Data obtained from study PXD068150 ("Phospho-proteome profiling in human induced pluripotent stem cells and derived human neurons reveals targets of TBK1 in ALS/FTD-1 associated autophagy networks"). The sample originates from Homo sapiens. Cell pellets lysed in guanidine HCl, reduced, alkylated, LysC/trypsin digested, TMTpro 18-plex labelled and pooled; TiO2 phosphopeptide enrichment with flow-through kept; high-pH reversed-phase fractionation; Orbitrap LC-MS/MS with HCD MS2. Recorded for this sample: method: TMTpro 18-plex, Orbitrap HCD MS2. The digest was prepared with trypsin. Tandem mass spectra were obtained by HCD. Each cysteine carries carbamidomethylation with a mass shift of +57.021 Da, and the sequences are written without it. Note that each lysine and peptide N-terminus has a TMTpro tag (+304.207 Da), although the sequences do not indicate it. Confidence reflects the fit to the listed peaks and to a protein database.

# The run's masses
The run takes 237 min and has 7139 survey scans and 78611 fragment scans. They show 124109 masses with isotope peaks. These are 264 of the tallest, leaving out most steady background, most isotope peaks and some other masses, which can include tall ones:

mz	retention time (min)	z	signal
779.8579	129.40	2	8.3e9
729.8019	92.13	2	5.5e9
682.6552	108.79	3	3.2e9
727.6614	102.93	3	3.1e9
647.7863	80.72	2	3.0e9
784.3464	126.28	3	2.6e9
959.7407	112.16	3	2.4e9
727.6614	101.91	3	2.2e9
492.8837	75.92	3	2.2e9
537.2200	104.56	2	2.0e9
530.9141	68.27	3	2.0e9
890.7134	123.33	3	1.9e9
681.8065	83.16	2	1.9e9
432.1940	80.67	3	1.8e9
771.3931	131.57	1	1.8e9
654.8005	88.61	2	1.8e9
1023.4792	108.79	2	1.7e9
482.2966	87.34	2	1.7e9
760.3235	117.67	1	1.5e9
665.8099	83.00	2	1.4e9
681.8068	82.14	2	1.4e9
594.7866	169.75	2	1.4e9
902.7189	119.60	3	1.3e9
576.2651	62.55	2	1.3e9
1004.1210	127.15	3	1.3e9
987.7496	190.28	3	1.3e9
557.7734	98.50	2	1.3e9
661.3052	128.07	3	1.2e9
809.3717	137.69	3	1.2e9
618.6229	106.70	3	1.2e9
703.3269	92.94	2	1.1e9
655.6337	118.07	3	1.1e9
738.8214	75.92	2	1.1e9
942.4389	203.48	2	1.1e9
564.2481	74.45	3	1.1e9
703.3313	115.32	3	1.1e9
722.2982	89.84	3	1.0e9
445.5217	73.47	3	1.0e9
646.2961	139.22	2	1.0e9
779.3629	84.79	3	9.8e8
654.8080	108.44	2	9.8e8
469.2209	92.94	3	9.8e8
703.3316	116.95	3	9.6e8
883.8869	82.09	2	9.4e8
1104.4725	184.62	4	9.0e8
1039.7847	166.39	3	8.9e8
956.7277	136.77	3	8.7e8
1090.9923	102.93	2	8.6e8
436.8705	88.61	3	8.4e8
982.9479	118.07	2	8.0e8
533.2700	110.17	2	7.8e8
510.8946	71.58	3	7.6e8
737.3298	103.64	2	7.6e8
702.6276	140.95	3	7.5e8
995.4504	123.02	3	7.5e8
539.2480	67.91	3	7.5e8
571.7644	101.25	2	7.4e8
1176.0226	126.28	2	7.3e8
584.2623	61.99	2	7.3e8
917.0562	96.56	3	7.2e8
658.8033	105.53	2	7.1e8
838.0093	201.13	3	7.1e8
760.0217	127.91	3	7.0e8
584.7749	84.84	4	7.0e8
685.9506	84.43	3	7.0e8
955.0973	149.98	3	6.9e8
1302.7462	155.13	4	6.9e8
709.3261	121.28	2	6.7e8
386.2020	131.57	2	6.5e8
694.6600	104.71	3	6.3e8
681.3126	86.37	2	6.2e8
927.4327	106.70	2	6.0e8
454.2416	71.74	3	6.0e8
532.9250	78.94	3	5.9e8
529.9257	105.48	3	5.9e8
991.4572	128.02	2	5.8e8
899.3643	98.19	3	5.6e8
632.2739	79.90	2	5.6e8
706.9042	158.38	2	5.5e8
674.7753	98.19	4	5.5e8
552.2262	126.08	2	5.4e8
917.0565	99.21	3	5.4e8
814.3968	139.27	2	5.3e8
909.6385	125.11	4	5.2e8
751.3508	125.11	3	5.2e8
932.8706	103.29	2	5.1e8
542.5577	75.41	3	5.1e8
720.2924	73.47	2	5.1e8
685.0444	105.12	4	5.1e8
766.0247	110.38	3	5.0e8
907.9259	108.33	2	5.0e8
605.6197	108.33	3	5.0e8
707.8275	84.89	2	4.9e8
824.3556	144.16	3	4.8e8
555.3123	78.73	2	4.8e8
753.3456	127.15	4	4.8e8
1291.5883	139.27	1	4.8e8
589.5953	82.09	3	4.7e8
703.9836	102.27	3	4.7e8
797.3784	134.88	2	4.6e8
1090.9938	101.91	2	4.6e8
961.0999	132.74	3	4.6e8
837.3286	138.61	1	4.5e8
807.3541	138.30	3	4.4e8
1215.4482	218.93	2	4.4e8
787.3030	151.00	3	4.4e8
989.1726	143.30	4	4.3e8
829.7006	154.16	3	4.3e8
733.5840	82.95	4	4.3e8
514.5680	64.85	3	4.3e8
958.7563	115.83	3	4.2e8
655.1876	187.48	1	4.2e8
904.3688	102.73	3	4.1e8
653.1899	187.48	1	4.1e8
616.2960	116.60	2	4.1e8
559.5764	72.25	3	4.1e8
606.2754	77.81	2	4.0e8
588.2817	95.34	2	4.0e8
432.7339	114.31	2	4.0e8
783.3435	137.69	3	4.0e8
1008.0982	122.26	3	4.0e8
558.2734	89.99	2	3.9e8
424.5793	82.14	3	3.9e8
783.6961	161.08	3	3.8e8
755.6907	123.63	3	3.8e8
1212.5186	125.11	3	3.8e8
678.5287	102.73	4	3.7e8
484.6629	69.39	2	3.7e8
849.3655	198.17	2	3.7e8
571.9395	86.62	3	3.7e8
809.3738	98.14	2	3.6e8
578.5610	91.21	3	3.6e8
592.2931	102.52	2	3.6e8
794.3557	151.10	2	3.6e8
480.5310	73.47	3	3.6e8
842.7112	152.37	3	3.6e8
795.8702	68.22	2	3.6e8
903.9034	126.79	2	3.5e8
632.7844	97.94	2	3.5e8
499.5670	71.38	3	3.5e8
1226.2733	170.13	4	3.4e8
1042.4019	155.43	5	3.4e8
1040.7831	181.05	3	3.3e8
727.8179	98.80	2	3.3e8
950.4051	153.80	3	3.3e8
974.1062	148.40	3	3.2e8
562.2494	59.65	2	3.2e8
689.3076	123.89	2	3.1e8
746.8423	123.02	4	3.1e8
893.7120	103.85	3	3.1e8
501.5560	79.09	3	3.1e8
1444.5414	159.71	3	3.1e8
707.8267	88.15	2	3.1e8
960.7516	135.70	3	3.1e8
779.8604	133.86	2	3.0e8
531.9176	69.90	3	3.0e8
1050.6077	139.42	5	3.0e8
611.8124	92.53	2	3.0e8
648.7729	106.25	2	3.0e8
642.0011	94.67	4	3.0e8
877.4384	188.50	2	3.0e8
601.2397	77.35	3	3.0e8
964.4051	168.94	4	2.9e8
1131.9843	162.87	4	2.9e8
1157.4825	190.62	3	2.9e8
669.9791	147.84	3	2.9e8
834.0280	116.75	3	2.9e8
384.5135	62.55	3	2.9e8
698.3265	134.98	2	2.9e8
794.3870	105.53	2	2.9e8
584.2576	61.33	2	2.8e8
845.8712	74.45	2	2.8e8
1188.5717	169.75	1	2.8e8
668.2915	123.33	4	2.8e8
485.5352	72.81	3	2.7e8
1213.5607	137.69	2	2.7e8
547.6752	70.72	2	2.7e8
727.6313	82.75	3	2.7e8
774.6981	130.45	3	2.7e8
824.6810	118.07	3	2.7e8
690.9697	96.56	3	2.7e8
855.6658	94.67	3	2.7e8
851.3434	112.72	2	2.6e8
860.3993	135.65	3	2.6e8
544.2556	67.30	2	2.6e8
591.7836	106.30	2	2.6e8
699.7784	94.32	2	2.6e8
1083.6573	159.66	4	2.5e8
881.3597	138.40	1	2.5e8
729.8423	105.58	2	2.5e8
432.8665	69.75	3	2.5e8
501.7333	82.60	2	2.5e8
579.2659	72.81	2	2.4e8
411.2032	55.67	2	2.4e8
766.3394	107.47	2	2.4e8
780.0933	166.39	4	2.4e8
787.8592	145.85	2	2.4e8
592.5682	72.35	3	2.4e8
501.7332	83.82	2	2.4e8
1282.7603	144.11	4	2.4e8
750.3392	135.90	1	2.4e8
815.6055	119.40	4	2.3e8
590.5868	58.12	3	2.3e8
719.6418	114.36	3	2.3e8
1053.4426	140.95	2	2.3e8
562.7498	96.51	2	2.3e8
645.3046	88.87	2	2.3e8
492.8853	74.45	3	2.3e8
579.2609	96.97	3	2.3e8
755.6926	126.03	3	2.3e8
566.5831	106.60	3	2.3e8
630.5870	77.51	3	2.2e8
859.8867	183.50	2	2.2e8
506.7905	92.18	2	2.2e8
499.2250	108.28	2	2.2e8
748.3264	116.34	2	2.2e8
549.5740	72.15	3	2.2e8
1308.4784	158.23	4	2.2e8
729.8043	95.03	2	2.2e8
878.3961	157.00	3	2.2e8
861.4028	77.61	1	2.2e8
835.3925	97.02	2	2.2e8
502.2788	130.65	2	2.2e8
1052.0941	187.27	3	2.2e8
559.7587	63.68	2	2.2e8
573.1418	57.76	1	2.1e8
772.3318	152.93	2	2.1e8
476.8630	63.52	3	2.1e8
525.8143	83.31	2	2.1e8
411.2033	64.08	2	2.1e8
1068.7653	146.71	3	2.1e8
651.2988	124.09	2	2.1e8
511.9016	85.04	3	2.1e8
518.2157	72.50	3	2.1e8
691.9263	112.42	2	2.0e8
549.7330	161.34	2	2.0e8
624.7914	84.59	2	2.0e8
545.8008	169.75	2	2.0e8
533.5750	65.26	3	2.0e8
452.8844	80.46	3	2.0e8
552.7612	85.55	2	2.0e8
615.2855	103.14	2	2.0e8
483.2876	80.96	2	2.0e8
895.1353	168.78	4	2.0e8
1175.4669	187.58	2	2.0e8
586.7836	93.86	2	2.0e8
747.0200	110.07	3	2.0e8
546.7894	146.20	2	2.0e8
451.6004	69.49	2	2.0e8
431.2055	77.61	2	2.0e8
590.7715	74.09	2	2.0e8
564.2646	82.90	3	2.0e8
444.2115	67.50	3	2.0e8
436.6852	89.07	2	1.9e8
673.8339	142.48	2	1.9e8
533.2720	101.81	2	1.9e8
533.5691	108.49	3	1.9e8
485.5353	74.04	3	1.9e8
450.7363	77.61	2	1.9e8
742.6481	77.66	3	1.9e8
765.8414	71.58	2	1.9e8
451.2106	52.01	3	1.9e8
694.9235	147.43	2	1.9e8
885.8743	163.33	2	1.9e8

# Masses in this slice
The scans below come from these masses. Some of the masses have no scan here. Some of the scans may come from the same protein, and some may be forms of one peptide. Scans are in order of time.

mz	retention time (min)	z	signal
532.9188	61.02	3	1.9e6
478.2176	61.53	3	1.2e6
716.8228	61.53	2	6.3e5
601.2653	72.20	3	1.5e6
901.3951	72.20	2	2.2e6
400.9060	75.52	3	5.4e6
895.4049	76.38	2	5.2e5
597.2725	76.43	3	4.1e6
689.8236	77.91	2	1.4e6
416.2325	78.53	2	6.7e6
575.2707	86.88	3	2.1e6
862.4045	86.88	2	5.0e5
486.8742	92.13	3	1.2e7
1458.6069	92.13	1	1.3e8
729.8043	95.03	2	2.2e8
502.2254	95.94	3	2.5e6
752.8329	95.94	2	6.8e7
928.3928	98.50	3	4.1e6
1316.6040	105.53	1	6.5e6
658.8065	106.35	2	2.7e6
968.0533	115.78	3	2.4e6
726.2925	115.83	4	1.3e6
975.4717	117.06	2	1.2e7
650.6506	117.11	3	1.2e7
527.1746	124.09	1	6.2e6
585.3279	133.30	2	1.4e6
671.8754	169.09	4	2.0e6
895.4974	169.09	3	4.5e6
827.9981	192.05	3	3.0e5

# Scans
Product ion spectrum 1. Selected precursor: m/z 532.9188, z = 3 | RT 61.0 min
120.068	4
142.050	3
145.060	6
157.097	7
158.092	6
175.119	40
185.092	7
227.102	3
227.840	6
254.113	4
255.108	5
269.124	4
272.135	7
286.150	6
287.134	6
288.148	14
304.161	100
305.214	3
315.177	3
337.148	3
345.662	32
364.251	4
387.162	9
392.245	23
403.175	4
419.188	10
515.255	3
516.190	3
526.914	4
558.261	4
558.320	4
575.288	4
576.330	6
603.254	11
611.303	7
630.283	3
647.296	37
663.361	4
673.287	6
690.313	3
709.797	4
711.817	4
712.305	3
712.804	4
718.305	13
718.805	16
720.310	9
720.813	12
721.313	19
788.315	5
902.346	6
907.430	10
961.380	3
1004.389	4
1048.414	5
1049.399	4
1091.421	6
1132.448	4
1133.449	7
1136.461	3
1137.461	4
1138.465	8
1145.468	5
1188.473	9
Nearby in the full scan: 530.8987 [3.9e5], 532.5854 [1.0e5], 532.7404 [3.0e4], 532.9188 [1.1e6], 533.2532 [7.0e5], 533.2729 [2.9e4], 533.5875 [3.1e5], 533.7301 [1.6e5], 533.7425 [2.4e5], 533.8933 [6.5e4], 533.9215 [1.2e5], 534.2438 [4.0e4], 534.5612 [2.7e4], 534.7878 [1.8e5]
Peak labels: y1+ +R 175.12; y2+ +E 304.16; y3+ +D 419.19; y4+ +R 575.29; y4++ 288.15; y5+ +D 690.31; y5++ 345.66; y6++ +D 403.18; y10++ 603.25; b1+ +S 392.25; b3+ +PS 576.33; b4+ +S 663.36; b6+ +ED 907.43; b9++ +DRD 647.30; b10++ +E 711.82; y1-NH3+ 158.09; y2-H2O+ 286.15; y2-NH3+ 287.13; y4-NH3+ 558.26; y5-NH3+ 673.29; y5-NH3++ 337.15; y6-NH3+ 788.32; y8-NH3+ 1004.39; y9-NH3+ 1091.42; y10-NH3+ 1188.47; b3-H2O+ 558.32; a1+ 364.25; parent-H2O+++ 526.91; int PS-CO 157.10; int PS 185.09; int DR 272.14; int DDR 387.16; int PSSED 516.19; cleaved tag 305.21
Peptide: SPSSEDDRDER
Probability: 99%

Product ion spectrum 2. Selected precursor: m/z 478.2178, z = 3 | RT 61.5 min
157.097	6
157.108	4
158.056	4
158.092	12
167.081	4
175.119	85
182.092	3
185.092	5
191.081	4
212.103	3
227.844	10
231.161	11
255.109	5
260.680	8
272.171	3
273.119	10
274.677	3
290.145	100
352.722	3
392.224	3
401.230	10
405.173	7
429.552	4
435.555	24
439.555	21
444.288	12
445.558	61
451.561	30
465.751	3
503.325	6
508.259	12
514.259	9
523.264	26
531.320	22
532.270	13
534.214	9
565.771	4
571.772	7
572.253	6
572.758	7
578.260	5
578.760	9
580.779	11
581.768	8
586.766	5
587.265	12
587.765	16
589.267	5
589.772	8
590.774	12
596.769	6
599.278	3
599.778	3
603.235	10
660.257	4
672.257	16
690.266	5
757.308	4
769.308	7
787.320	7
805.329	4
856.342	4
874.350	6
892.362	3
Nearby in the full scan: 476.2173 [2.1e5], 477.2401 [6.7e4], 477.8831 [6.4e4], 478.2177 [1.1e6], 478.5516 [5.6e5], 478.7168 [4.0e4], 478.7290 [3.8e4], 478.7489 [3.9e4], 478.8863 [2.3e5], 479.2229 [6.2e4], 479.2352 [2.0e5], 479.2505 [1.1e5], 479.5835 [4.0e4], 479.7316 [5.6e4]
Peak labels: y1+ +R 175.12; y2+ +D 290.15; y3+ +D 405.17; y4+ +E 534.21; b1++ +R 231.16; b2++ +S 274.68; b7++ 572.25; y1-H2O+ 157.11; y1-NH3+ 158.09; y2-NH3+ 273.12; y5-H3PO4+ 603.24; y6-H3PO4+ 690.27; y7-H3PO4+ 787.32; y8-H3PO4+ 874.35; b2-NH3+ 531.32; b5-H3PO4++ 401.23; b6-H3PO4++ 465.75; b7-H3PO4++ 523.26; b8-H3PO4++ 580.78; parent-H3PO4+++ 445.56; int SP-CO 157.10; int SP-H2O 167.08; int SP 185.09; b7++ isotope 572.76
Peptide: RSPSS(ph)EDDR
Probability: 85%
Other contenders: RSPS(ph)SEDDR (15%)

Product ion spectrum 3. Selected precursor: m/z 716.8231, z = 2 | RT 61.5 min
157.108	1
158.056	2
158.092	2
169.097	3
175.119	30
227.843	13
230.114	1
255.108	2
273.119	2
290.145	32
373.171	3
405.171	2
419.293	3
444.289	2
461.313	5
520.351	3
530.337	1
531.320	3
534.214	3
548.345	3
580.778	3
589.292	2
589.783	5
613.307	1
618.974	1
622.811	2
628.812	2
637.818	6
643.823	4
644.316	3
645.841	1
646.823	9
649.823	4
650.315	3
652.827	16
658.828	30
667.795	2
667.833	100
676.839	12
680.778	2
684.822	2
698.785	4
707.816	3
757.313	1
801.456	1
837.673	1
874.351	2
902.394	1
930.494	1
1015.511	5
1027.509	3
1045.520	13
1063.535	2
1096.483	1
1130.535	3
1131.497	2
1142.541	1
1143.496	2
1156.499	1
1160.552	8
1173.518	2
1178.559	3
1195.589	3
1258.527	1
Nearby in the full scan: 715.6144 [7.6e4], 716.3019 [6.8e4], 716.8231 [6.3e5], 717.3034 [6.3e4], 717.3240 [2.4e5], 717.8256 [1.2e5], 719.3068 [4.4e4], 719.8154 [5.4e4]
Peak labels: y1+ +R 175.12; y2+ +D 290.15; y3+ +D 405.17; y4+ +E 534.21; b1+ +R 461.31; b2+ +S 548.35; b7+ 1143.50; b8+ +D 1258.53; y1-H2O+ 157.11; y1-NH3+ 158.09; y2-NH3+ 273.12; y8-H3PO4+ 874.35; b2-H2O+ 530.34; b2-NH3+ 531.32; b5-H3PO4+ 801.46; b6-H3PO4+ 930.49; b7-H3PO4+ 1045.52; b8-H3PO4+ 1160.55; b8-H3PO4++ 580.78; a2+ 520.35; parent-H3PO4++ 667.83; parent-H2O++ 707.82
Peptide: RSPS(ph)SEDDR
Probability: 50%
Other contenders: RSPSS(ph)EDDR (45%)

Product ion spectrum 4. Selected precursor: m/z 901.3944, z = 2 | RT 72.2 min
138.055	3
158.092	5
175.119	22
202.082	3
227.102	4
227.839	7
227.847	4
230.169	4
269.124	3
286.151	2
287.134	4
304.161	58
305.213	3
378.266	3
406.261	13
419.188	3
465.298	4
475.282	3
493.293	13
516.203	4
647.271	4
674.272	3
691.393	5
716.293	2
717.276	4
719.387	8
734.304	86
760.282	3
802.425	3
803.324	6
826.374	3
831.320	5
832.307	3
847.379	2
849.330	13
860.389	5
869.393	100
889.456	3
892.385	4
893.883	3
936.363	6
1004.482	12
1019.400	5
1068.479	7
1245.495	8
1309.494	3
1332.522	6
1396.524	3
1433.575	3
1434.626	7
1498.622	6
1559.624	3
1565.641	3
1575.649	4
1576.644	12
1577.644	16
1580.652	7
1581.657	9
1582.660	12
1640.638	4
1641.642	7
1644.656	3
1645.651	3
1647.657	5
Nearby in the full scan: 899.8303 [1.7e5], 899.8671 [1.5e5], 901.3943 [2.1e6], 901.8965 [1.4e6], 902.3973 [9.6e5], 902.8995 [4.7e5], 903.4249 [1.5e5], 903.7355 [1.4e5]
Peak labels: y1+ +R 175.12; y2+ +E 304.16; y3+ +D 419.19; y5+ +NN 647.27; y6+ +S 734.30; y7+ +N(deam) 849.33; y8+ +S 936.36; y11+ +PEM(ox) 1309.49; y12+ +S 1396.52; b1+ +T 406.26; b2+ +S 493.29; b4+ +PE 719.39; b7+ +M(ox)SN(deam) 1068.48; b11+ 1498.62; y1-NH3+ 158.09; y2-H2O+ 286.15; y2-NH3+ 287.13; y4-NH3+ 516.20; y6-H2O+ 716.29; y6-NH3+ 717.28; y7-H2O+ 831.32; y7-NH3+ 832.31; y9-CH4SO+ 1019.40; y11-CH4SO+ 1245.50; y12-CH4SO+ 1332.52; b2-H2O+ 475.28; b5-CH4SO+ 802.43; b6-CH4SO+ 889.46; b7-CH4SO+ 1004.48; b11-CH4SO+ 1434.63; a1+ 378.27; a2+ 465.30; a4+ 691.39; parent-CH4SO++ 869.39; parent-H2O++ 892.39; int SN 202.08; int PE 227.10; cleaved tag 305.21
Peptide: TSPEM(ox)SN(deam)SNNDER
Probability: 99%

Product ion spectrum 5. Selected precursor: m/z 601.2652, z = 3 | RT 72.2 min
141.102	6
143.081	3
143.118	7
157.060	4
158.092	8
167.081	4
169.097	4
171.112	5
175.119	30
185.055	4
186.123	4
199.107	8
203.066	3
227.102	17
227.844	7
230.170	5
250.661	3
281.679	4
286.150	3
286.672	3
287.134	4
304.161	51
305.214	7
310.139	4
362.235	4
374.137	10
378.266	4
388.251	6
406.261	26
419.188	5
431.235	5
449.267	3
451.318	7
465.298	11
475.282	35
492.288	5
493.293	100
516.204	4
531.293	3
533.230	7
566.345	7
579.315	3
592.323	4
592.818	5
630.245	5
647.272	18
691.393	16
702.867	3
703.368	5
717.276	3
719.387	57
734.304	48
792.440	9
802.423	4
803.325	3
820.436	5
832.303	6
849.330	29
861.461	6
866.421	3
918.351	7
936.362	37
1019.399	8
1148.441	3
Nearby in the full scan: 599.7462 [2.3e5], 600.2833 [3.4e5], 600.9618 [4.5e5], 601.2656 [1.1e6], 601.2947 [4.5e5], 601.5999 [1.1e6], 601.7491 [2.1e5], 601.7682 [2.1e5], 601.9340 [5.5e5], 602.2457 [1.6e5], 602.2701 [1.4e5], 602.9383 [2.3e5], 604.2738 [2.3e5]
The same neutral mass as scan 4, in a different charge state and at about the same time. The peaks in common include scan 4's b4+, y1+, y2+, y3+, y5+, y6+, y7+ and y8+.
Peak labels: y1+ +R 175.12; y2+ +E 304.16; y3+ +D 419.19; y4+ +N 533.23; y5+ +N 647.27; y6+ +S 734.30; y7+ +N(deam) 849.33; y8+ +S 936.36; b1+ +T 406.26; b2+ +S 493.29; b4+ +PE 719.39; b5+ +M(ox) 866.42; y1-NH3+ 158.09; y2-H2O+ 286.15; y2-NH3+ 287.13; y4-NH3+ 516.20; y5-NH3+ 630.25; y6-NH3+ 717.28; y7-NH3+ 832.30; y8-H2O+ 918.35; y9-CH4SO+ 1019.40; y10-CH4SO+ 1148.44; b2-H2O+ 475.28; b5-CH4SO+ 802.42; a1+ 378.27; a2+ 465.30; a4+ 691.39; int SN(deam)-H2O 185.06; int PE-CO 199.11; int SN(deam) 203.07; int PE 227.10; int PEM(ox) 374.14; cleaved tag 305.21
Peptide: TSPEM(ox)SN(deam)SNNDER
Probability: 99%

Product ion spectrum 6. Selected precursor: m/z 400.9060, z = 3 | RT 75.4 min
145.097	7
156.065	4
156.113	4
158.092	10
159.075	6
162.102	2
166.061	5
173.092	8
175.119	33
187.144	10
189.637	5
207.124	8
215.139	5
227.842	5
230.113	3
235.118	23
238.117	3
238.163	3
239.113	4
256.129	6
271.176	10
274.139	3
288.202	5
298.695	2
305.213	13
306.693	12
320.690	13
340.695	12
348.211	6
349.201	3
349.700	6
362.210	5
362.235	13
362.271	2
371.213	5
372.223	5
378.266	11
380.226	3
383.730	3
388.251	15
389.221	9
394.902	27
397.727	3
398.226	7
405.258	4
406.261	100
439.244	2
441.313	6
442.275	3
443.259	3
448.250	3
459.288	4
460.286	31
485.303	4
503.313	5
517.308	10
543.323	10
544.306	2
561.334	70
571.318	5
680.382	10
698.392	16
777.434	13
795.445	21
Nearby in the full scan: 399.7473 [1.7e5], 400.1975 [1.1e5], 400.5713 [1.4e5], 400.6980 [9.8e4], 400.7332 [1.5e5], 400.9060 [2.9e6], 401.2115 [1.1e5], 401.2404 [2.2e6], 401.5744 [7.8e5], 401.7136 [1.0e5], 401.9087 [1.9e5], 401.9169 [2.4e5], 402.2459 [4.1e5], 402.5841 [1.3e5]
Peak labels: y1+ +R 175.12; y2+ +L 288.20; y4+ +AT 460.29; y5+ +T 561.33; y6+ +H 698.39; y6++ 349.70; y7+ +P 795.45; y7++ 398.23; b1+ +T 406.26; b2+ +P 503.31; b3++ +H 320.69; b4++ +T 371.21; y1-NH3+ 158.09; y2-NH3+ 271.18; y3-NH3+ 372.22; y4-H2O+ 442.28; y4-NH3+ 443.26; y5-H2O+ 543.32; y5-NH3+ 544.31; y6-H2O+ 680.38; y6-H2O++ 340.70; y7-H2O+ 777.43; y7-H2O++ 389.22; b2-H2O+ 485.30; b4-H2O++ 362.21; b5-H2O++ 397.73; b6-H2O++ 448.25; a1+ 378.27; parent-H2O+++ 394.90; int TA-CO 145.10; int TA 173.09; int TL-CO 187.14; int PH-CO 207.12; int TL 215.14; int PH 235.12; int HT 239.11; int TAT-H2O 256.13; int TAT 274.14; cleaved tag 305.21
Peptide: TPHTATLR
Probability: 99%

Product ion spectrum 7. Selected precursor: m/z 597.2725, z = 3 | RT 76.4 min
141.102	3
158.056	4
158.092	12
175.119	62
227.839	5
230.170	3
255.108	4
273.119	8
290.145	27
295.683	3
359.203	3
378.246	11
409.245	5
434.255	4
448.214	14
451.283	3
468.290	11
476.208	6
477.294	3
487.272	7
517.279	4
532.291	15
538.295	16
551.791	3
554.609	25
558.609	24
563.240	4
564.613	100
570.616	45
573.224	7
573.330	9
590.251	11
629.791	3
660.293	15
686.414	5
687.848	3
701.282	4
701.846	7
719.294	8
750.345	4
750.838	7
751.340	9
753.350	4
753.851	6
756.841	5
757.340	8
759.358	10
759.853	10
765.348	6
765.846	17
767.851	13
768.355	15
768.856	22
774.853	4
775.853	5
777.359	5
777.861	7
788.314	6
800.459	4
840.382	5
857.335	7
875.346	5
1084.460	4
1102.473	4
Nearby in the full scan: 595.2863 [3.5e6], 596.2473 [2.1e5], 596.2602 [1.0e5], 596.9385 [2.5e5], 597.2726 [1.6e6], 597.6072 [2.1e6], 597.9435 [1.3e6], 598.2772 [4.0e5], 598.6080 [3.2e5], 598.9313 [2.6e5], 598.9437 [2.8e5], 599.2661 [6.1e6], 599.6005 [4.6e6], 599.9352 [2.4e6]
Peak labels: y1+ +R 175.12; y2+ +D 290.15; y4+ +GE 476.21; y5+ +N 590.25; y6+ +E 719.29; b1+ +E 434.26; b2++ +R 295.68; b4++ +LN 409.25; b10++ 750.84; y1-NH3+ 158.09; y2-NH3+ 273.12; y5-NH3+ 573.22; y6-H2O+ 701.28; y7-H3PO4+ 788.31; y8-H3PO4+ 875.35; y10-H3PO4+ 1102.47; y11-H3PO4++ 629.79; b2-NH3+ 573.33; b3-NH3+ 686.41; b4-NH3+ 800.46; b6-H3PO4++ 487.27; b7-H3PO4++ 551.79; b10-H3PO4++ 701.85; b11-H3PO4++ 759.36; parent-H3PO4+++ 564.61; b10++ isotope 751.34; b11-H3PO4++ isotope 759.85
Peptide: ERLNSS(ph)ENGEDR
Probability: 90%
Other contenders: ERLNS(ph)SENGEDR (5%)

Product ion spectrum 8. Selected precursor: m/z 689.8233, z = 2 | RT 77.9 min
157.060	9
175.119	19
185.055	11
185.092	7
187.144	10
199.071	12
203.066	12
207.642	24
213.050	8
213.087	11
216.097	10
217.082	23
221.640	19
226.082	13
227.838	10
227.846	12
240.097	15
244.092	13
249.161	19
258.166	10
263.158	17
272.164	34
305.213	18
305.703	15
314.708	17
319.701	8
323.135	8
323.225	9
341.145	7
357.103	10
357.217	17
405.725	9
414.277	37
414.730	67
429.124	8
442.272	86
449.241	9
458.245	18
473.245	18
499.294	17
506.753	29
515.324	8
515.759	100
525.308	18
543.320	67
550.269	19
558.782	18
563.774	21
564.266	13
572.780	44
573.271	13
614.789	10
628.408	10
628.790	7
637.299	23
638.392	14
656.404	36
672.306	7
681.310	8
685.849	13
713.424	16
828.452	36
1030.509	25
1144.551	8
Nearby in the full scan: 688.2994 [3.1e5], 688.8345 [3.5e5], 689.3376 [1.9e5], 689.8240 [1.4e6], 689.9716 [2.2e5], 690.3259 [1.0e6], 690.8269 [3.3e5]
Peak labels: b1+ +H 442.27; b2+ +T 543.32; b3+ +L 656.40; b4+ +G 713.42; b5+ +D 828.45; b5++ 414.73; b6++ +S 458.25; b7+ +D 1030.51; b7++ 515.76; b8+ +N 1144.55; b8++ 572.78; b9++ +E 637.30; y2-H2O+ 217.08; b2-H2O+ 525.31; b3-H2O+ 638.39; b5-H2O++ 405.73; b6-H2O++ 449.24; b7-H2O++ 506.75; b8-H2O++ 563.77; b8-NH3++ 564.27; b9-NH3++ 628.79; a1+ 414.28; a2+ 515.32; a3+ 628.41; parent-NH3++ 681.31; int DS-H2O 185.06; int DS 203.07; int NE-CO 216.10; int NE-H2O 226.08; int NE 244.09; cleaved tag 305.21
Peptide: HTLGDSDNES
Probability: 99%

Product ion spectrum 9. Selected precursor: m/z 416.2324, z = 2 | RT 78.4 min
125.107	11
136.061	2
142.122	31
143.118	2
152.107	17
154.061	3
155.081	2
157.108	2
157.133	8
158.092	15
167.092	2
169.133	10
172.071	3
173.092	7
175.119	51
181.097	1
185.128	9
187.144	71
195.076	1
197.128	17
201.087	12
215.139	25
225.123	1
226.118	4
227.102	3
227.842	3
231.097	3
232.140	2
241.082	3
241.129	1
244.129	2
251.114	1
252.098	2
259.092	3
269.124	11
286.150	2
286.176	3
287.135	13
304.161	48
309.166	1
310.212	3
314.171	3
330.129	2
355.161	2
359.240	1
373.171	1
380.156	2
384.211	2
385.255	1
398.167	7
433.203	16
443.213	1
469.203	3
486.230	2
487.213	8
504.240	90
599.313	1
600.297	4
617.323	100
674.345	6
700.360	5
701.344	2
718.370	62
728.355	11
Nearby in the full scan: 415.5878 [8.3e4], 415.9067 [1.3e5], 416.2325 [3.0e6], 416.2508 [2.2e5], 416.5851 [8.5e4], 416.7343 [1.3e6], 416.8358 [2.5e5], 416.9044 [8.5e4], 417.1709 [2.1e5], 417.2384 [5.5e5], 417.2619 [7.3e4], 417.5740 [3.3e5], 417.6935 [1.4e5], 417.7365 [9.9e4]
Peak labels: none
Peptide: no reliable match

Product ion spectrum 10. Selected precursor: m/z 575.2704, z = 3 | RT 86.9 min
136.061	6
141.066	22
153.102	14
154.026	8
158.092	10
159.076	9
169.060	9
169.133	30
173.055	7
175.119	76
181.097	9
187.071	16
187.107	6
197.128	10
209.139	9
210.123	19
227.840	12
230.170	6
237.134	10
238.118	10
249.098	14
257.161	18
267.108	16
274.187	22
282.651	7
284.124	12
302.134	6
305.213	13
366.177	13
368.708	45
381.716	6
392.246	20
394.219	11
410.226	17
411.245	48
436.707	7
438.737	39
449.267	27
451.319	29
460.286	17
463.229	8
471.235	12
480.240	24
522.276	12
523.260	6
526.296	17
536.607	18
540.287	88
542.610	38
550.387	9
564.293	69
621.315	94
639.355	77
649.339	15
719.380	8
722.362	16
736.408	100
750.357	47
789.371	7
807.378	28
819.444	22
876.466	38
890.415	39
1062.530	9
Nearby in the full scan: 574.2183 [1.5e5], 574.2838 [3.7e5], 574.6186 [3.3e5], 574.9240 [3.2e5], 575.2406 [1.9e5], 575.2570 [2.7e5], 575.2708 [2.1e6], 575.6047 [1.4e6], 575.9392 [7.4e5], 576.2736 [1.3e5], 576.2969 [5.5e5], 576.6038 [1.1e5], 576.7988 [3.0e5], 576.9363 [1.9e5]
Peak labels: y1+ +R 175.12; y2+ +V 274.19; y3+ +H 411.25; y4+ +E 540.29; y5+ +V 639.36; y6+ +P 736.41; y6++ 368.71; b1+ +S 392.25; b2+ +G 449.27; b3+ +D 564.29; b4+ +G 621.32; b5+ +E 750.36; b6+ +G 807.38; y1-NH3+ 158.09; y2-NH3+ 257.16; y3-NH3+ 394.22; y4-H2O+ 522.28; y4-NH3+ 523.26; y6-NH3+ 719.38; y7-H3PO4+ 819.44; y7-H3PO4++ 410.23; y8-H3PO4+ 876.47; y8-H3PO4++ 438.74; y10-H3PO4+ 1062.53; b6-H2O+ 789.37; b7-H3PO4+ 890.42; a5+ 722.36; parent-H3PO4+++ 542.61; int GE-CO 159.08; int GE-H2O 169.06; int PV-CO 169.13; int GD 173.06; int GE 187.07; int PV 197.13; int HV-CO 209.14; int HV 237.13; int EH-H2O 249.10; int EH 267.11; int VEH 366.18; int PVEH 463.23; cleaved tag 305.21
Peptide: SGDGEGT(ph)PVEHVR
Probability: 99%

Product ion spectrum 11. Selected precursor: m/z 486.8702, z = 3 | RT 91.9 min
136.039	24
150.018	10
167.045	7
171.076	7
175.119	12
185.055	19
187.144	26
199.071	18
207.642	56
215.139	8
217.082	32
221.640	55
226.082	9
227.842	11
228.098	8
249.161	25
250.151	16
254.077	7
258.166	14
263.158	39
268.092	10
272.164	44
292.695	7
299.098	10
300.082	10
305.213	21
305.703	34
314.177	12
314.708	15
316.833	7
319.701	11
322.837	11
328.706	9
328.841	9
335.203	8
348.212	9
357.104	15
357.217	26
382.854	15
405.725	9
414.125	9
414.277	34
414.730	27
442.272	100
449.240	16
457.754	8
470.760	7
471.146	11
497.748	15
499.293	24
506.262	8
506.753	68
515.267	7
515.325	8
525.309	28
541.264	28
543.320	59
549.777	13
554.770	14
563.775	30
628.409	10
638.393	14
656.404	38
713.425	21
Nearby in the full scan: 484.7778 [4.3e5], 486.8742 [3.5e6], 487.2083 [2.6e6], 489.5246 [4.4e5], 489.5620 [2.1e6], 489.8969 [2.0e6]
Compared with scan 8, the neutral mass is about 79.96 Da heavier. Recurring here: scan 8's b1+, b2+, b3+, b4+ and b5++.
Peak labels: b1+ +H 442.27; b1++ 221.64; b2+ +T 543.32; b2++ 272.16; b3+ +L 656.40; b3++ 328.71; b4+ +G 713.43; b4++ 357.22; b5++ +D 414.73; y2-H2O+ 217.08; b2-H2O+ 525.31; b2-H2O++ 263.16; b3-H2O+ 638.39; b3-H2O++ 319.70; b4-H2O++ 348.21; b5-H2O++ 405.73; b6-H3PO4++ 449.24; b7-H3PO4++ 506.75; b8-H3PO4++ 563.78; a1+ 414.28; a2+ 515.33; a3+ 628.41; int TL-CO 187.14; int TL 215.14; cleaved tag 305.21
Peptide: HTLGDS(ph)DNES
Probability: 90%

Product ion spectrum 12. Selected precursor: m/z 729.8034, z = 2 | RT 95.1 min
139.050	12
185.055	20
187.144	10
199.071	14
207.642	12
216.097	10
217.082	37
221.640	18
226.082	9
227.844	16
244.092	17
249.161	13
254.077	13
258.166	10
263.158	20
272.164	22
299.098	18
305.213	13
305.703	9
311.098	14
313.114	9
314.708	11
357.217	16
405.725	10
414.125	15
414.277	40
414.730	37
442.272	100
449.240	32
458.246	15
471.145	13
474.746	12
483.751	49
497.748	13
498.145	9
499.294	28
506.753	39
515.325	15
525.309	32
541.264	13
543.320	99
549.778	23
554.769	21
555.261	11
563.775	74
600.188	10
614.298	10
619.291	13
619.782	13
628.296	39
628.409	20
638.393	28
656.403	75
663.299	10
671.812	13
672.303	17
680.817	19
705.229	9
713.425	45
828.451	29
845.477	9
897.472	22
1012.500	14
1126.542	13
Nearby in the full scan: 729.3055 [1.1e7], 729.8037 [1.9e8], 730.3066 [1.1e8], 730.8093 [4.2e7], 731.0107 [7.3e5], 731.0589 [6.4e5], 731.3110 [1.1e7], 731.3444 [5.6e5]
Same neutral mass as scan 11, at another charge, but 3 min later. The peaks in common include that scan's b1+, b2+, b3+, b4+ and b5++.
Peak labels: b1+ +H 442.27; b2+ +T 543.32; b3+ +L 656.40; b4+ +G 713.43; b5+ +D 828.45; b5++ 414.73; y2-H2O+ 217.08; y7-H3PO4+ 705.23; b2-H2O+ 525.31; b3-H2O+ 638.39; b5-H2O++ 405.73; b6-H3PO4+ 897.47; b6-H3PO4++ 449.24; b7-H3PO4+ 1012.50; b7-H3PO4++ 506.75; b8-H3PO4+ 1126.54; b8-H3PO4++ 563.78; b9-H3PO4++ 628.30; a1+ 414.28; a2+ 515.33; a3+ 628.41; parent-H3PO4++ 680.82; int NE-CO 216.10; int NE-H2O 226.08; int NE 244.09; cleaved tag 305.21
Peptide: HTLGDS(ph)DNES
Probability: 90%

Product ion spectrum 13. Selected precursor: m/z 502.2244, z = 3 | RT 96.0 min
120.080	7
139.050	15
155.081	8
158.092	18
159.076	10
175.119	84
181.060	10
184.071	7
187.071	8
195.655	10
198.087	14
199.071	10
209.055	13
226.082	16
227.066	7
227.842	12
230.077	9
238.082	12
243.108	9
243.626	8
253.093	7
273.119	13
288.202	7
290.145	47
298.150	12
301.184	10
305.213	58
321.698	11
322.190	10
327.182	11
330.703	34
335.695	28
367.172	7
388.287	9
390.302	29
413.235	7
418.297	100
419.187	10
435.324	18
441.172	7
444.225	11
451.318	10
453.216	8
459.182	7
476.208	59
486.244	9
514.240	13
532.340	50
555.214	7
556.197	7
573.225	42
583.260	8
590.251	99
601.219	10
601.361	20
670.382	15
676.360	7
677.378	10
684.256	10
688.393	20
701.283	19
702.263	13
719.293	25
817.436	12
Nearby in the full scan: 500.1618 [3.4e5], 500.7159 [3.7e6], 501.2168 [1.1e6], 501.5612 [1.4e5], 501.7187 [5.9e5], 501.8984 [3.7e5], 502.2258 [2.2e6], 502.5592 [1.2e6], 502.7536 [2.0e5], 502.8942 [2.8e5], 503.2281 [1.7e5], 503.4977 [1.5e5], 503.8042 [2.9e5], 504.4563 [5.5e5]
Compared with scan 7, this peptide measures about 285.14 Da lighter. The peaks in common include that scan's y1+, y2+, y4+, y5+ and y6+.
Peak labels: y1+ +R 175.12; y2+ +D 290.15; y3+ +E 419.19; y4+ +G 476.21; y5+ +N 590.25; y6+ +E 719.29; b1+ +L 418.30; b2+ +N 532.34; y1-NH3+ 158.09; y2-NH3+ 273.12; y4-NH3+ 459.18; y5-NH3+ 573.23; y6-H2O+ 701.28; y6-NH3+ 702.26; b3-H3PO4+ 601.36; b4-H3PO4+ 688.39; b5-H3PO4+ 817.44; a1+ 390.30; int GE-CO 159.08; int GE 187.07; cleaved tag 305.21
Peptide: LNS(ph)SENGEDR
Probability: 85%
Other contenders: LNSS(ph)ENGEDR (15%)

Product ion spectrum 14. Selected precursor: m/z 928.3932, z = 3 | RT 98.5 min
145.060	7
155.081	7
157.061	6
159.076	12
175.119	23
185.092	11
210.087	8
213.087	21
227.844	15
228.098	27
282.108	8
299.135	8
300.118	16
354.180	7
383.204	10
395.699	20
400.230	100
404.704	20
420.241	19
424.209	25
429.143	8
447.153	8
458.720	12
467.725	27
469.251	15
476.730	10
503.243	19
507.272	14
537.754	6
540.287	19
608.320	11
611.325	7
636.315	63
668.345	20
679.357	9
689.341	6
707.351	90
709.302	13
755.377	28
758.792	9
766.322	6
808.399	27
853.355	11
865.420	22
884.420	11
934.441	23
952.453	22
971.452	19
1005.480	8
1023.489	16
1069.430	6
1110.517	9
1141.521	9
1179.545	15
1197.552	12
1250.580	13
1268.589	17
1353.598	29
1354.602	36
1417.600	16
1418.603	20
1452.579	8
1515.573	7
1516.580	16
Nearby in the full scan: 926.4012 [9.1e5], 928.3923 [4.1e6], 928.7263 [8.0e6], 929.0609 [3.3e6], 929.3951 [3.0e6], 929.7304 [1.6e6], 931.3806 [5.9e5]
Peak labels: y1+ +R 175.12; y4+ +PGA 400.23; y7+ +AAS(ph) 709.30; y8+ +G 766.32; y9+ +S 853.36; y11+ +SE 1069.43; y15+ 1515.57; b1+ +D 420.24; b2+ +S 507.27; b3+ +E 636.32; b4+ +A 707.35; b5+ +T 808.40; b6+ +G 865.42; b7+ +S 952.45; b8+ +A 1023.49; b9+ +S 1110.52; b10+ +S 1197.55; b11+ +A 1268.59; y4-NH3+ 383.20; y5-H3PO4+ 469.25; y6-H3PO4+ 540.29; y7-H3PO4+ 611.33; y8-H3PO4+ 668.35; y9-H3PO4+ 755.38; y10-H3PO4+ 884.42; y11-H3PO4+ 971.45; y15-H3PO4+ 1417.60; b4-H2O+ 689.34; b7-H2O+ 934.44; b8-H2O+ 1005.48; b10-H2O+ 1179.55; b11-H2O+ 1250.58; a3+ 608.32; a4+ 679.36; int GS 145.06; int PG 155.08; int TG 159.08; int PD-CO 185.09; int PD 213.09; int PDS-H2O 282.11; int PDS 300.12; int PDSM(ox) 447.15; y15-H3PO4+ isotope 1418.60
Peptide: DSEATGSASSAPDSM(ox)SESGAAS(ph)PGAR
Probability: 99%

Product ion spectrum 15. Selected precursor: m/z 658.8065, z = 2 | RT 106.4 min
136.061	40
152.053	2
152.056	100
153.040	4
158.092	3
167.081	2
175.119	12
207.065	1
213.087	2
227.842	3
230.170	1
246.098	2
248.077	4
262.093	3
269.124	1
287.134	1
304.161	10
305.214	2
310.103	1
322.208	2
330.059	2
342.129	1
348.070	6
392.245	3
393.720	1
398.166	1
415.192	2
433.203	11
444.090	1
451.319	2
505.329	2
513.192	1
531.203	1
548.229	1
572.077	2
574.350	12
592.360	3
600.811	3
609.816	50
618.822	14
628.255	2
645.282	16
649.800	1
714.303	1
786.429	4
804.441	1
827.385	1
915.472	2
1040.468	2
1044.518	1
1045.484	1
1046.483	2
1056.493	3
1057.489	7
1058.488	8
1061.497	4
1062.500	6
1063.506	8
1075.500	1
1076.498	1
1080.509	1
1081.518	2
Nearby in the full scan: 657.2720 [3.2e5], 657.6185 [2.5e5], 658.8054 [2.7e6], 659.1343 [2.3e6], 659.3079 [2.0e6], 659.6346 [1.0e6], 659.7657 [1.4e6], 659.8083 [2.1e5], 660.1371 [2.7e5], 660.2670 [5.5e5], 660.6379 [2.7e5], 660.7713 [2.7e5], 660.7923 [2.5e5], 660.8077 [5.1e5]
Peak labels: y1+ +R 175.12; y2+ +E 304.16; y3+ +E 433.20; y4+ +D 548.23; y5+ +P 645.28; b1+ +S 392.25; b2+ +L 505.33; y1-NH3+ 158.09; y2-NH3+ 287.13; y3-H2O+ 415.19; y4-NH3+ 531.20; y5-NH3+ 628.26; y6-H3PO4+ 714.30; y7-H3PO4+ 827.39; b3-H3PO4+ 574.35; b5-H3PO4+ 786.43; b6-H3PO4+ 915.47; b7-H3PO4+ 1044.52; parent-H3PO4++ 609.82; parent-H2O++ 649.80; int PDE 342.13; cleaved tag 305.21
Peptide: SLS(ph)PDEER
Probability: 99%

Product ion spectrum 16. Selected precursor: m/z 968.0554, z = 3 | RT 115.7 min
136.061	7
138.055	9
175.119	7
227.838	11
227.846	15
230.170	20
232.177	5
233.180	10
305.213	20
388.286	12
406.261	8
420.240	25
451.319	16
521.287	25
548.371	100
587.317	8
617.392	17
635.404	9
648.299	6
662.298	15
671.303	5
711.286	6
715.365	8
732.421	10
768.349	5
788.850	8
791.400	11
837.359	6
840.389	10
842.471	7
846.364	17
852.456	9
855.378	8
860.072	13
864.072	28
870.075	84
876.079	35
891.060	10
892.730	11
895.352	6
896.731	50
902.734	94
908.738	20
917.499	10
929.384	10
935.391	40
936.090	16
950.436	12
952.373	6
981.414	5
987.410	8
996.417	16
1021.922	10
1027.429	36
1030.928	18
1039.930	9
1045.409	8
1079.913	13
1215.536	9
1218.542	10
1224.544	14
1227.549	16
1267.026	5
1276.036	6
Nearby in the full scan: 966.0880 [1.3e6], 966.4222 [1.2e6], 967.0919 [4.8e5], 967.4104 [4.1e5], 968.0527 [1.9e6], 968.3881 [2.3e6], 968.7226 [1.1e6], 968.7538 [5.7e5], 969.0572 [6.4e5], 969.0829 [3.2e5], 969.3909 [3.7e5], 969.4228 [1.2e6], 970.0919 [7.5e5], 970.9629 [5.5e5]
Peak labels: y1+ +K 451.32; y2+ +P 548.37; y3+ +S(ph) 715.37; b1+ +T 406.26; b2+ +D 521.29; b4+ +CS 768.35; b5+ +S 855.38; b7+ +GD 1027.43; b10++ +AS(ph)R 711.29; y3-H3PO4+ 617.39; y4-H3PO4+ 732.42; y6-H3PO4+ 917.50; b10-H3PO4++ 662.30; b14-H3PO4++ 895.35; b15-H3PO4++ 952.37; b17-H3PO4++ 1045.41; parent-H3PO4+++ 935.39; cleaved tag 305.21
Peptide: TDCSSGDAS(ph)RPSS(ph)DNADS(ph)PK
Probability: 60%
Other contenders: TDCSSGDAS(ph)RPS(ph)SDNADS(ph)PK (35%)

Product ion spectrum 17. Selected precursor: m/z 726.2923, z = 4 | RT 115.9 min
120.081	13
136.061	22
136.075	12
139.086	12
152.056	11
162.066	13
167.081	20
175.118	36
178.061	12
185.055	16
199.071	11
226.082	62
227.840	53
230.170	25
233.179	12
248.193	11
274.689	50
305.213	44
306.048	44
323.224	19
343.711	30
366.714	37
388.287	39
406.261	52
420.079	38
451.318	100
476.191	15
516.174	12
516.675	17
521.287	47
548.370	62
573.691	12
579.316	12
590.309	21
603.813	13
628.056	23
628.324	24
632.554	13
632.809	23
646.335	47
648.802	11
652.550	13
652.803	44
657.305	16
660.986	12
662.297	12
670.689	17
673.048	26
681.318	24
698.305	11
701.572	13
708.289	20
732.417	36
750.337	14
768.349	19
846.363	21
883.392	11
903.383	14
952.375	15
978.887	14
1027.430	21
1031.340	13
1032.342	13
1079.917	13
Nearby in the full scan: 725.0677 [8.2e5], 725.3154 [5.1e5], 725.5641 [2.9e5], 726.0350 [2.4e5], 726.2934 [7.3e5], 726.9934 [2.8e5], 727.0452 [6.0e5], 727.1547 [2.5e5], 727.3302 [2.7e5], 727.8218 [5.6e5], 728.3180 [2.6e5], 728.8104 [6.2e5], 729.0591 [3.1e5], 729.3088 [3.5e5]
Peak labels: y1+ +K 451.32; y2+ +P 548.37; y2++ 274.69; b1+ +T 406.26; b2+ +D 521.29; b3+ +C 681.32; b4+ +S 768.35; b7+ +SGD 1027.43; y4-H3PO4+ 732.42; y4-H3PO4++ 366.71; b4-H2O+ 750.34; b10-H3PO4++ 662.30; b15-H3PO4++ 952.38; cleaved tag 305.21
Peptide: TDCSSGDAS(ph)RPSS(ph)DNADS(ph)PK
Probability: 40%
Other contenders: TDCSSGDAS(ph)RPS(ph)SDNADS(ph)PK (35%); TDCSSGDASRPS(ph)S(ph)DNADS(ph)PK (5%); something else (20%)

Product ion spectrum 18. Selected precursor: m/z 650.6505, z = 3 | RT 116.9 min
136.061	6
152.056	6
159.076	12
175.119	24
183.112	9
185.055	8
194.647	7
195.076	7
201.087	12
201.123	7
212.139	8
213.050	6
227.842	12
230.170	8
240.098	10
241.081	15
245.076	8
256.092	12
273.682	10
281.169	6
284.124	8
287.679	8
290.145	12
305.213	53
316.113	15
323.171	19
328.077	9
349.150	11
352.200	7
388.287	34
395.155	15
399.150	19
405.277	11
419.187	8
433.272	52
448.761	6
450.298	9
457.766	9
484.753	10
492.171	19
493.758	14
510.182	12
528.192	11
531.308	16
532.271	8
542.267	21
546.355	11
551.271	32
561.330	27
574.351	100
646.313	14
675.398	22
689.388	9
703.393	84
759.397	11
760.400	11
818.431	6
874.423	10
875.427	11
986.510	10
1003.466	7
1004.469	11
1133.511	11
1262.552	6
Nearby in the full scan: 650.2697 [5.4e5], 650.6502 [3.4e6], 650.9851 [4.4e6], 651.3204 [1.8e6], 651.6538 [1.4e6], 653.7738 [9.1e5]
Peak labels: y1+ +R 175.12; y2+ +D 290.15; y3+ +E 419.19; y4+ +L 532.27; y5+ +N 646.31; y6+ +L 759.40; y7+ +D 874.42; y8+ +E 1003.47; b1+ +Q 433.27; b2+ +Q 561.33; b3+ +Q 689.39; b4+ +E 818.43; a1+ 405.28; cleaved tag 305.21; y7+ isotope 875.43
Peptide: QQQEEEDLNLEDR
Probability: 99%

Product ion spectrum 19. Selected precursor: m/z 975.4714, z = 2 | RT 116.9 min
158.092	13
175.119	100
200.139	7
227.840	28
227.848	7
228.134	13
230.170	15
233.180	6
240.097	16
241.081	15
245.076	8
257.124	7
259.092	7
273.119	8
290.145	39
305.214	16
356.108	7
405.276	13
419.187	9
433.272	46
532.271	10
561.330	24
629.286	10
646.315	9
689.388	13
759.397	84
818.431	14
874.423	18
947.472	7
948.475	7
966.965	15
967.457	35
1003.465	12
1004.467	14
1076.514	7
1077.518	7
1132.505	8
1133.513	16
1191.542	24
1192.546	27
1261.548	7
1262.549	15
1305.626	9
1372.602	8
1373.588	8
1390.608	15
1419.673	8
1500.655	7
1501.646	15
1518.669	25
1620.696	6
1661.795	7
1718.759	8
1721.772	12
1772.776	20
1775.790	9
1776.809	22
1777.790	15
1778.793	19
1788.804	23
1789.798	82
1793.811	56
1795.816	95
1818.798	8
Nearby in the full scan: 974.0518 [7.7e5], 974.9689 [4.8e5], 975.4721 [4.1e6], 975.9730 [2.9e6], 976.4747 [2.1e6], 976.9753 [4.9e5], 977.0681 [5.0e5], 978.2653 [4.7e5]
Same neutral mass as scan 18, in a different charge state and at about the same time. Recurring here: scan 18's y1+, y2+, y3+, y4+, y5+, y6+, y7+ and y8+.
Peak labels: y1+ +R 175.12; y2+ +D 290.15; y3+ +E 419.19; y4+ +L 532.27; y5+ +N 646.32; y6+ +L 759.40; y7+ +D 874.42; y8+ +E 1003.47; y9+ +E 1132.51; y10+ +E 1261.55; b1+ +Q 433.27; b2+ +Q 561.33; b3+ +Q 689.39; b4+ +E 818.43; b5+ +E 947.47; b6+ +E 1076.51; b7+ +D 1191.54; y1-NH3+ 158.09; y2-NH3+ 273.12; y5-NH3+ 629.29; a1+ 405.28; int LN-CO 200.14; int LN 228.13; int EE-H2O 241.08; int ED 245.08; int QQ 257.12; int EE 259.09; cleaved tag 305.21; b5+ isotope 948.48; y8+ isotope 1004.47; b6+ isotope 1077.52; b7+ isotope 1192.55
Peptide: QQQEEEDLNLEDR
Probability: 99%

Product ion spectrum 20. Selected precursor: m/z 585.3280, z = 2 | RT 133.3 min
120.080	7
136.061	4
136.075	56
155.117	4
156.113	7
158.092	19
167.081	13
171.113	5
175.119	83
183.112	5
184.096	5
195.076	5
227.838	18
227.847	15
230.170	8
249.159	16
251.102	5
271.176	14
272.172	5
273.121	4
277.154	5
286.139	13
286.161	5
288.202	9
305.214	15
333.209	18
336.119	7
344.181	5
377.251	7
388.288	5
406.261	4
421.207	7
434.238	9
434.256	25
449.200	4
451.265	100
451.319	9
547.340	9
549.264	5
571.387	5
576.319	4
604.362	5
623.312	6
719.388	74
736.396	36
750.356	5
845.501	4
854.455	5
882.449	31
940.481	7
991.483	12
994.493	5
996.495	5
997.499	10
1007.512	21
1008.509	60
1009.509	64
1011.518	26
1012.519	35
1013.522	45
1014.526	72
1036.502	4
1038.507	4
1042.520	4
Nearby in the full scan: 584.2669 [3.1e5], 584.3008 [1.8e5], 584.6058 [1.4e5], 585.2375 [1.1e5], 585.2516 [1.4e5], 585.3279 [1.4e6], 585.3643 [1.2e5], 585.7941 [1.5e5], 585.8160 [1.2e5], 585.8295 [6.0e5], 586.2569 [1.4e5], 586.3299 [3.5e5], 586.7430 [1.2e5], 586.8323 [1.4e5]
Peak labels: y1+ +R 175.12; y2+ +I 288.20; y3+ +Y 451.27; y5+ +GD 623.31; y6+ +I 736.40; b1+ +E 434.26; b2+ +I 547.34; b3+ +G 604.36; b4+ +D 719.39; b5+ +Y 882.45; y1-NH3+ 158.09; y2-NH3+ 271.18; y3-NH3+ 434.24; y4-NH3+ 549.26; a1+ 406.26; a5+ 854.46; parent-H2O++ 576.32; int IG 171.11; int YI-CO 249.16; int YI 277.15; int IGD 286.14; int GDY 336.12; int IGDY 449.20; Y immonium 136.08; cleaved tag 305.21
Peptide: EIGDYIR
Probability: 99%

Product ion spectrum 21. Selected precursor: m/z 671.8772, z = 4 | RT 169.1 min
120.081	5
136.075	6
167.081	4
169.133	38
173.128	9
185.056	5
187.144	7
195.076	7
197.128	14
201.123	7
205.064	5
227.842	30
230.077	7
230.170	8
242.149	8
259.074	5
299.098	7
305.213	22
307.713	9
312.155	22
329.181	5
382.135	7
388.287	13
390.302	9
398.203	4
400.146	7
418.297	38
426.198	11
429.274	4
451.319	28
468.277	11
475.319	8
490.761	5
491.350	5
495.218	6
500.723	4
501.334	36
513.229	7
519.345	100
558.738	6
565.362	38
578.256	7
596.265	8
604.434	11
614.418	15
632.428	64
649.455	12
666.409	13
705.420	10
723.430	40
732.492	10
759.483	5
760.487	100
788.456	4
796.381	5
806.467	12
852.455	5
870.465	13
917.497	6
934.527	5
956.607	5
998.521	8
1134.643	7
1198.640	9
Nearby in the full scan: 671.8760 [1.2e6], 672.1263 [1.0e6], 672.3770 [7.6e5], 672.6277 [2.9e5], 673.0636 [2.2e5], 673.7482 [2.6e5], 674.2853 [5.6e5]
Peak labels: y1+ +K 451.32; y2+ +N 565.36; y3+ +T 666.41; y4+ +G 723.43; y5+ +M(ox) 870.47; y6+ +Q 998.52; y8+ +SL 1198.64; b1+ +L 418.30; b2+ +T 519.35; b3+ +L 632.43; b4+ +Q 760.49; b6+ +PV 956.61; y4-H2O+ 705.42; y5-CH4SO+ 806.47; y5-H2O+ 852.46; y6-CH4SO+ 934.53; y6-H2O++ 490.76; y8-CH4SO+ 1134.64; b2-H2O+ 501.33; b3-H2O+ 614.42; a1+ 390.30; a2+ 491.35; a3+ 604.43; a4+ 732.49; int PV-CO 169.13; int IS-CO 173.13; int PV 197.13; int IS 201.12; int M(ox)G 205.06; int DN 230.08; int LQ 242.15; int PVD 312.16; int SLQ 329.18; int PVDN 426.20; int PVDNS 513.23; cleaved tag 305.21
Peptide: LTLQPVDNSTISLQM(ox)GTNK
Probability: 99%

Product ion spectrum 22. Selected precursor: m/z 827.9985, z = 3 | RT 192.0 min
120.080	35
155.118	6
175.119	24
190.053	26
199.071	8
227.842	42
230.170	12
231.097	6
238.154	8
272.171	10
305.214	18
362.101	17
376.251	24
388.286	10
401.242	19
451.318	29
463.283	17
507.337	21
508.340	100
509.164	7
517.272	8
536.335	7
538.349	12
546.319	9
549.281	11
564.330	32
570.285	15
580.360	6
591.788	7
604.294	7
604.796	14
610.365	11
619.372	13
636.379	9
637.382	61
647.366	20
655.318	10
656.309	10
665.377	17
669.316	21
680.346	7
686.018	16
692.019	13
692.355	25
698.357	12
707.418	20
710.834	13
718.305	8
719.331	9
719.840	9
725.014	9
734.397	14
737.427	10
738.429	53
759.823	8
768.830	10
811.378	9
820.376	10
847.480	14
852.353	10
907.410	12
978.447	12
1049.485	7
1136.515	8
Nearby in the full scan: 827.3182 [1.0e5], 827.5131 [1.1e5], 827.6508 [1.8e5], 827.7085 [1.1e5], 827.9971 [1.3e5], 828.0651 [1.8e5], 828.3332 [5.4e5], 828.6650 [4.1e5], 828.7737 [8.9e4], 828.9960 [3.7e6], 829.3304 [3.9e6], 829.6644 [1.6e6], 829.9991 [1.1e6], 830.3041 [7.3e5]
Peak labels: none
Peptide: no reliable match

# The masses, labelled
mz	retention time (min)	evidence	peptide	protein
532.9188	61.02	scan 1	SPSSEDDRDER	KATNB1
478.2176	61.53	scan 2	RSPSS(ph)EDDR (site uncertain)	KATNB1
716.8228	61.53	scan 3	RSPS(ph)SEDDR (site uncertain)	KATNB1
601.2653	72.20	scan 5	TSPEM(ox)SN(deam)SNNDER	RIF1
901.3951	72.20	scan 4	TSPEM(ox)SN(deam)SNNDER	RIF1
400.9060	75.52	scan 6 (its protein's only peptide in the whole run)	TPHTATLR	GARS1 (rests on one peptide)
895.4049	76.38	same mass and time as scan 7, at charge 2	ERLNSS(ph)ENGEDR (site uncertain)	RSRC2
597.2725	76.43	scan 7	ERLNSS(ph)ENGEDR (site uncertain)	RSRC2
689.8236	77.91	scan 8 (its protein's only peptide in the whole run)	HTLGDSDNES	FTH1 (rests on one peptide)
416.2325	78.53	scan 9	unknown	-
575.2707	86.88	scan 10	SGDGEGT(ph)PVEHVR	CYFIP1
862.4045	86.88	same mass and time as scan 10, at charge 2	SGDGEGT(ph)PVEHVR	CYFIP1
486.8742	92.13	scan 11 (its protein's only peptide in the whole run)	HTLGDS(ph)DNES	FTH1 (rests on one peptide)
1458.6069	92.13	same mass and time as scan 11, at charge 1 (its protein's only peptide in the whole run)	HTLGDS(ph)DNES	FTH1 (rests on one peptide)
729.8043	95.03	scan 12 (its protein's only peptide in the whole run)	HTLGDS(ph)DNES	FTH1 (rests on one peptide)
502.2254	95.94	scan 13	LNS(ph)SENGEDR (site uncertain)	RSRC2
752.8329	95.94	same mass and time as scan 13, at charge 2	LNS(ph)SENGEDR (site uncertain)	RSRC2
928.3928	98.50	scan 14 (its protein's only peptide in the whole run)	DSEATGSASSAPDSM(ox)SESGAAS(ph)PGAR	KIF26A (rests on one peptide)
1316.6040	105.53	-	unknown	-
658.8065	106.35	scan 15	SLS(ph)PDEER	RIF1
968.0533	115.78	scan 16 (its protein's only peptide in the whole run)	TDCSSGDAS(ph)RPSS(ph)DNADS(ph)PK (site uncertain)	ARHGEF12 (rests on one peptide)
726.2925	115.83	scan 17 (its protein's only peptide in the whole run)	TDCSSGDAS(ph)RPSS(ph)DNADS(ph)PK (site uncertain)	ARHGEF12 (rests on one peptide)
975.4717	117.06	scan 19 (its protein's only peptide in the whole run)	QQQEEEDLNLEDR	GPATCH4 (rests on one peptide)
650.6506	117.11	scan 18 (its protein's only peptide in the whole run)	QQQEEEDLNLEDR	GPATCH4 (rests on one peptide)
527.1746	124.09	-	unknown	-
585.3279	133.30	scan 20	EIGDYIR	DKC1
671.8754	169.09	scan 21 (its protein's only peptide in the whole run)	LTLQPVDNSTISLQM(ox)GTNK	CNN3 (rests on one peptide)
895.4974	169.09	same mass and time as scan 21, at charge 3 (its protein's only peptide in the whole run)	LTLQPVDNSTISLQM(ox)GTNK	CNN3 (rests on one peptide)
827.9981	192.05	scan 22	unknown	-

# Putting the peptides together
- Scans 1, 2 and 3: 2 peptides of Katanin p80 WD40 repeat-containing subunit B1 (KATNB1, Q9BVA0). These scans cover residues 359-370 of its 655 residues.
- Scans 4, 5 and 15: 2 peptides of Telomere-associated protein RIF1 (RIF1, Q5UIP0). These scans cover residues 1161-1173 and 2391-2398 of its 2472 residues.
- Scans 7 and 13: 2 peptides of Arginine/serine-rich coiled-coil protein 2 (RSRC2, Q7L4I2). These scans cover residues 100-111 of its 434 residues.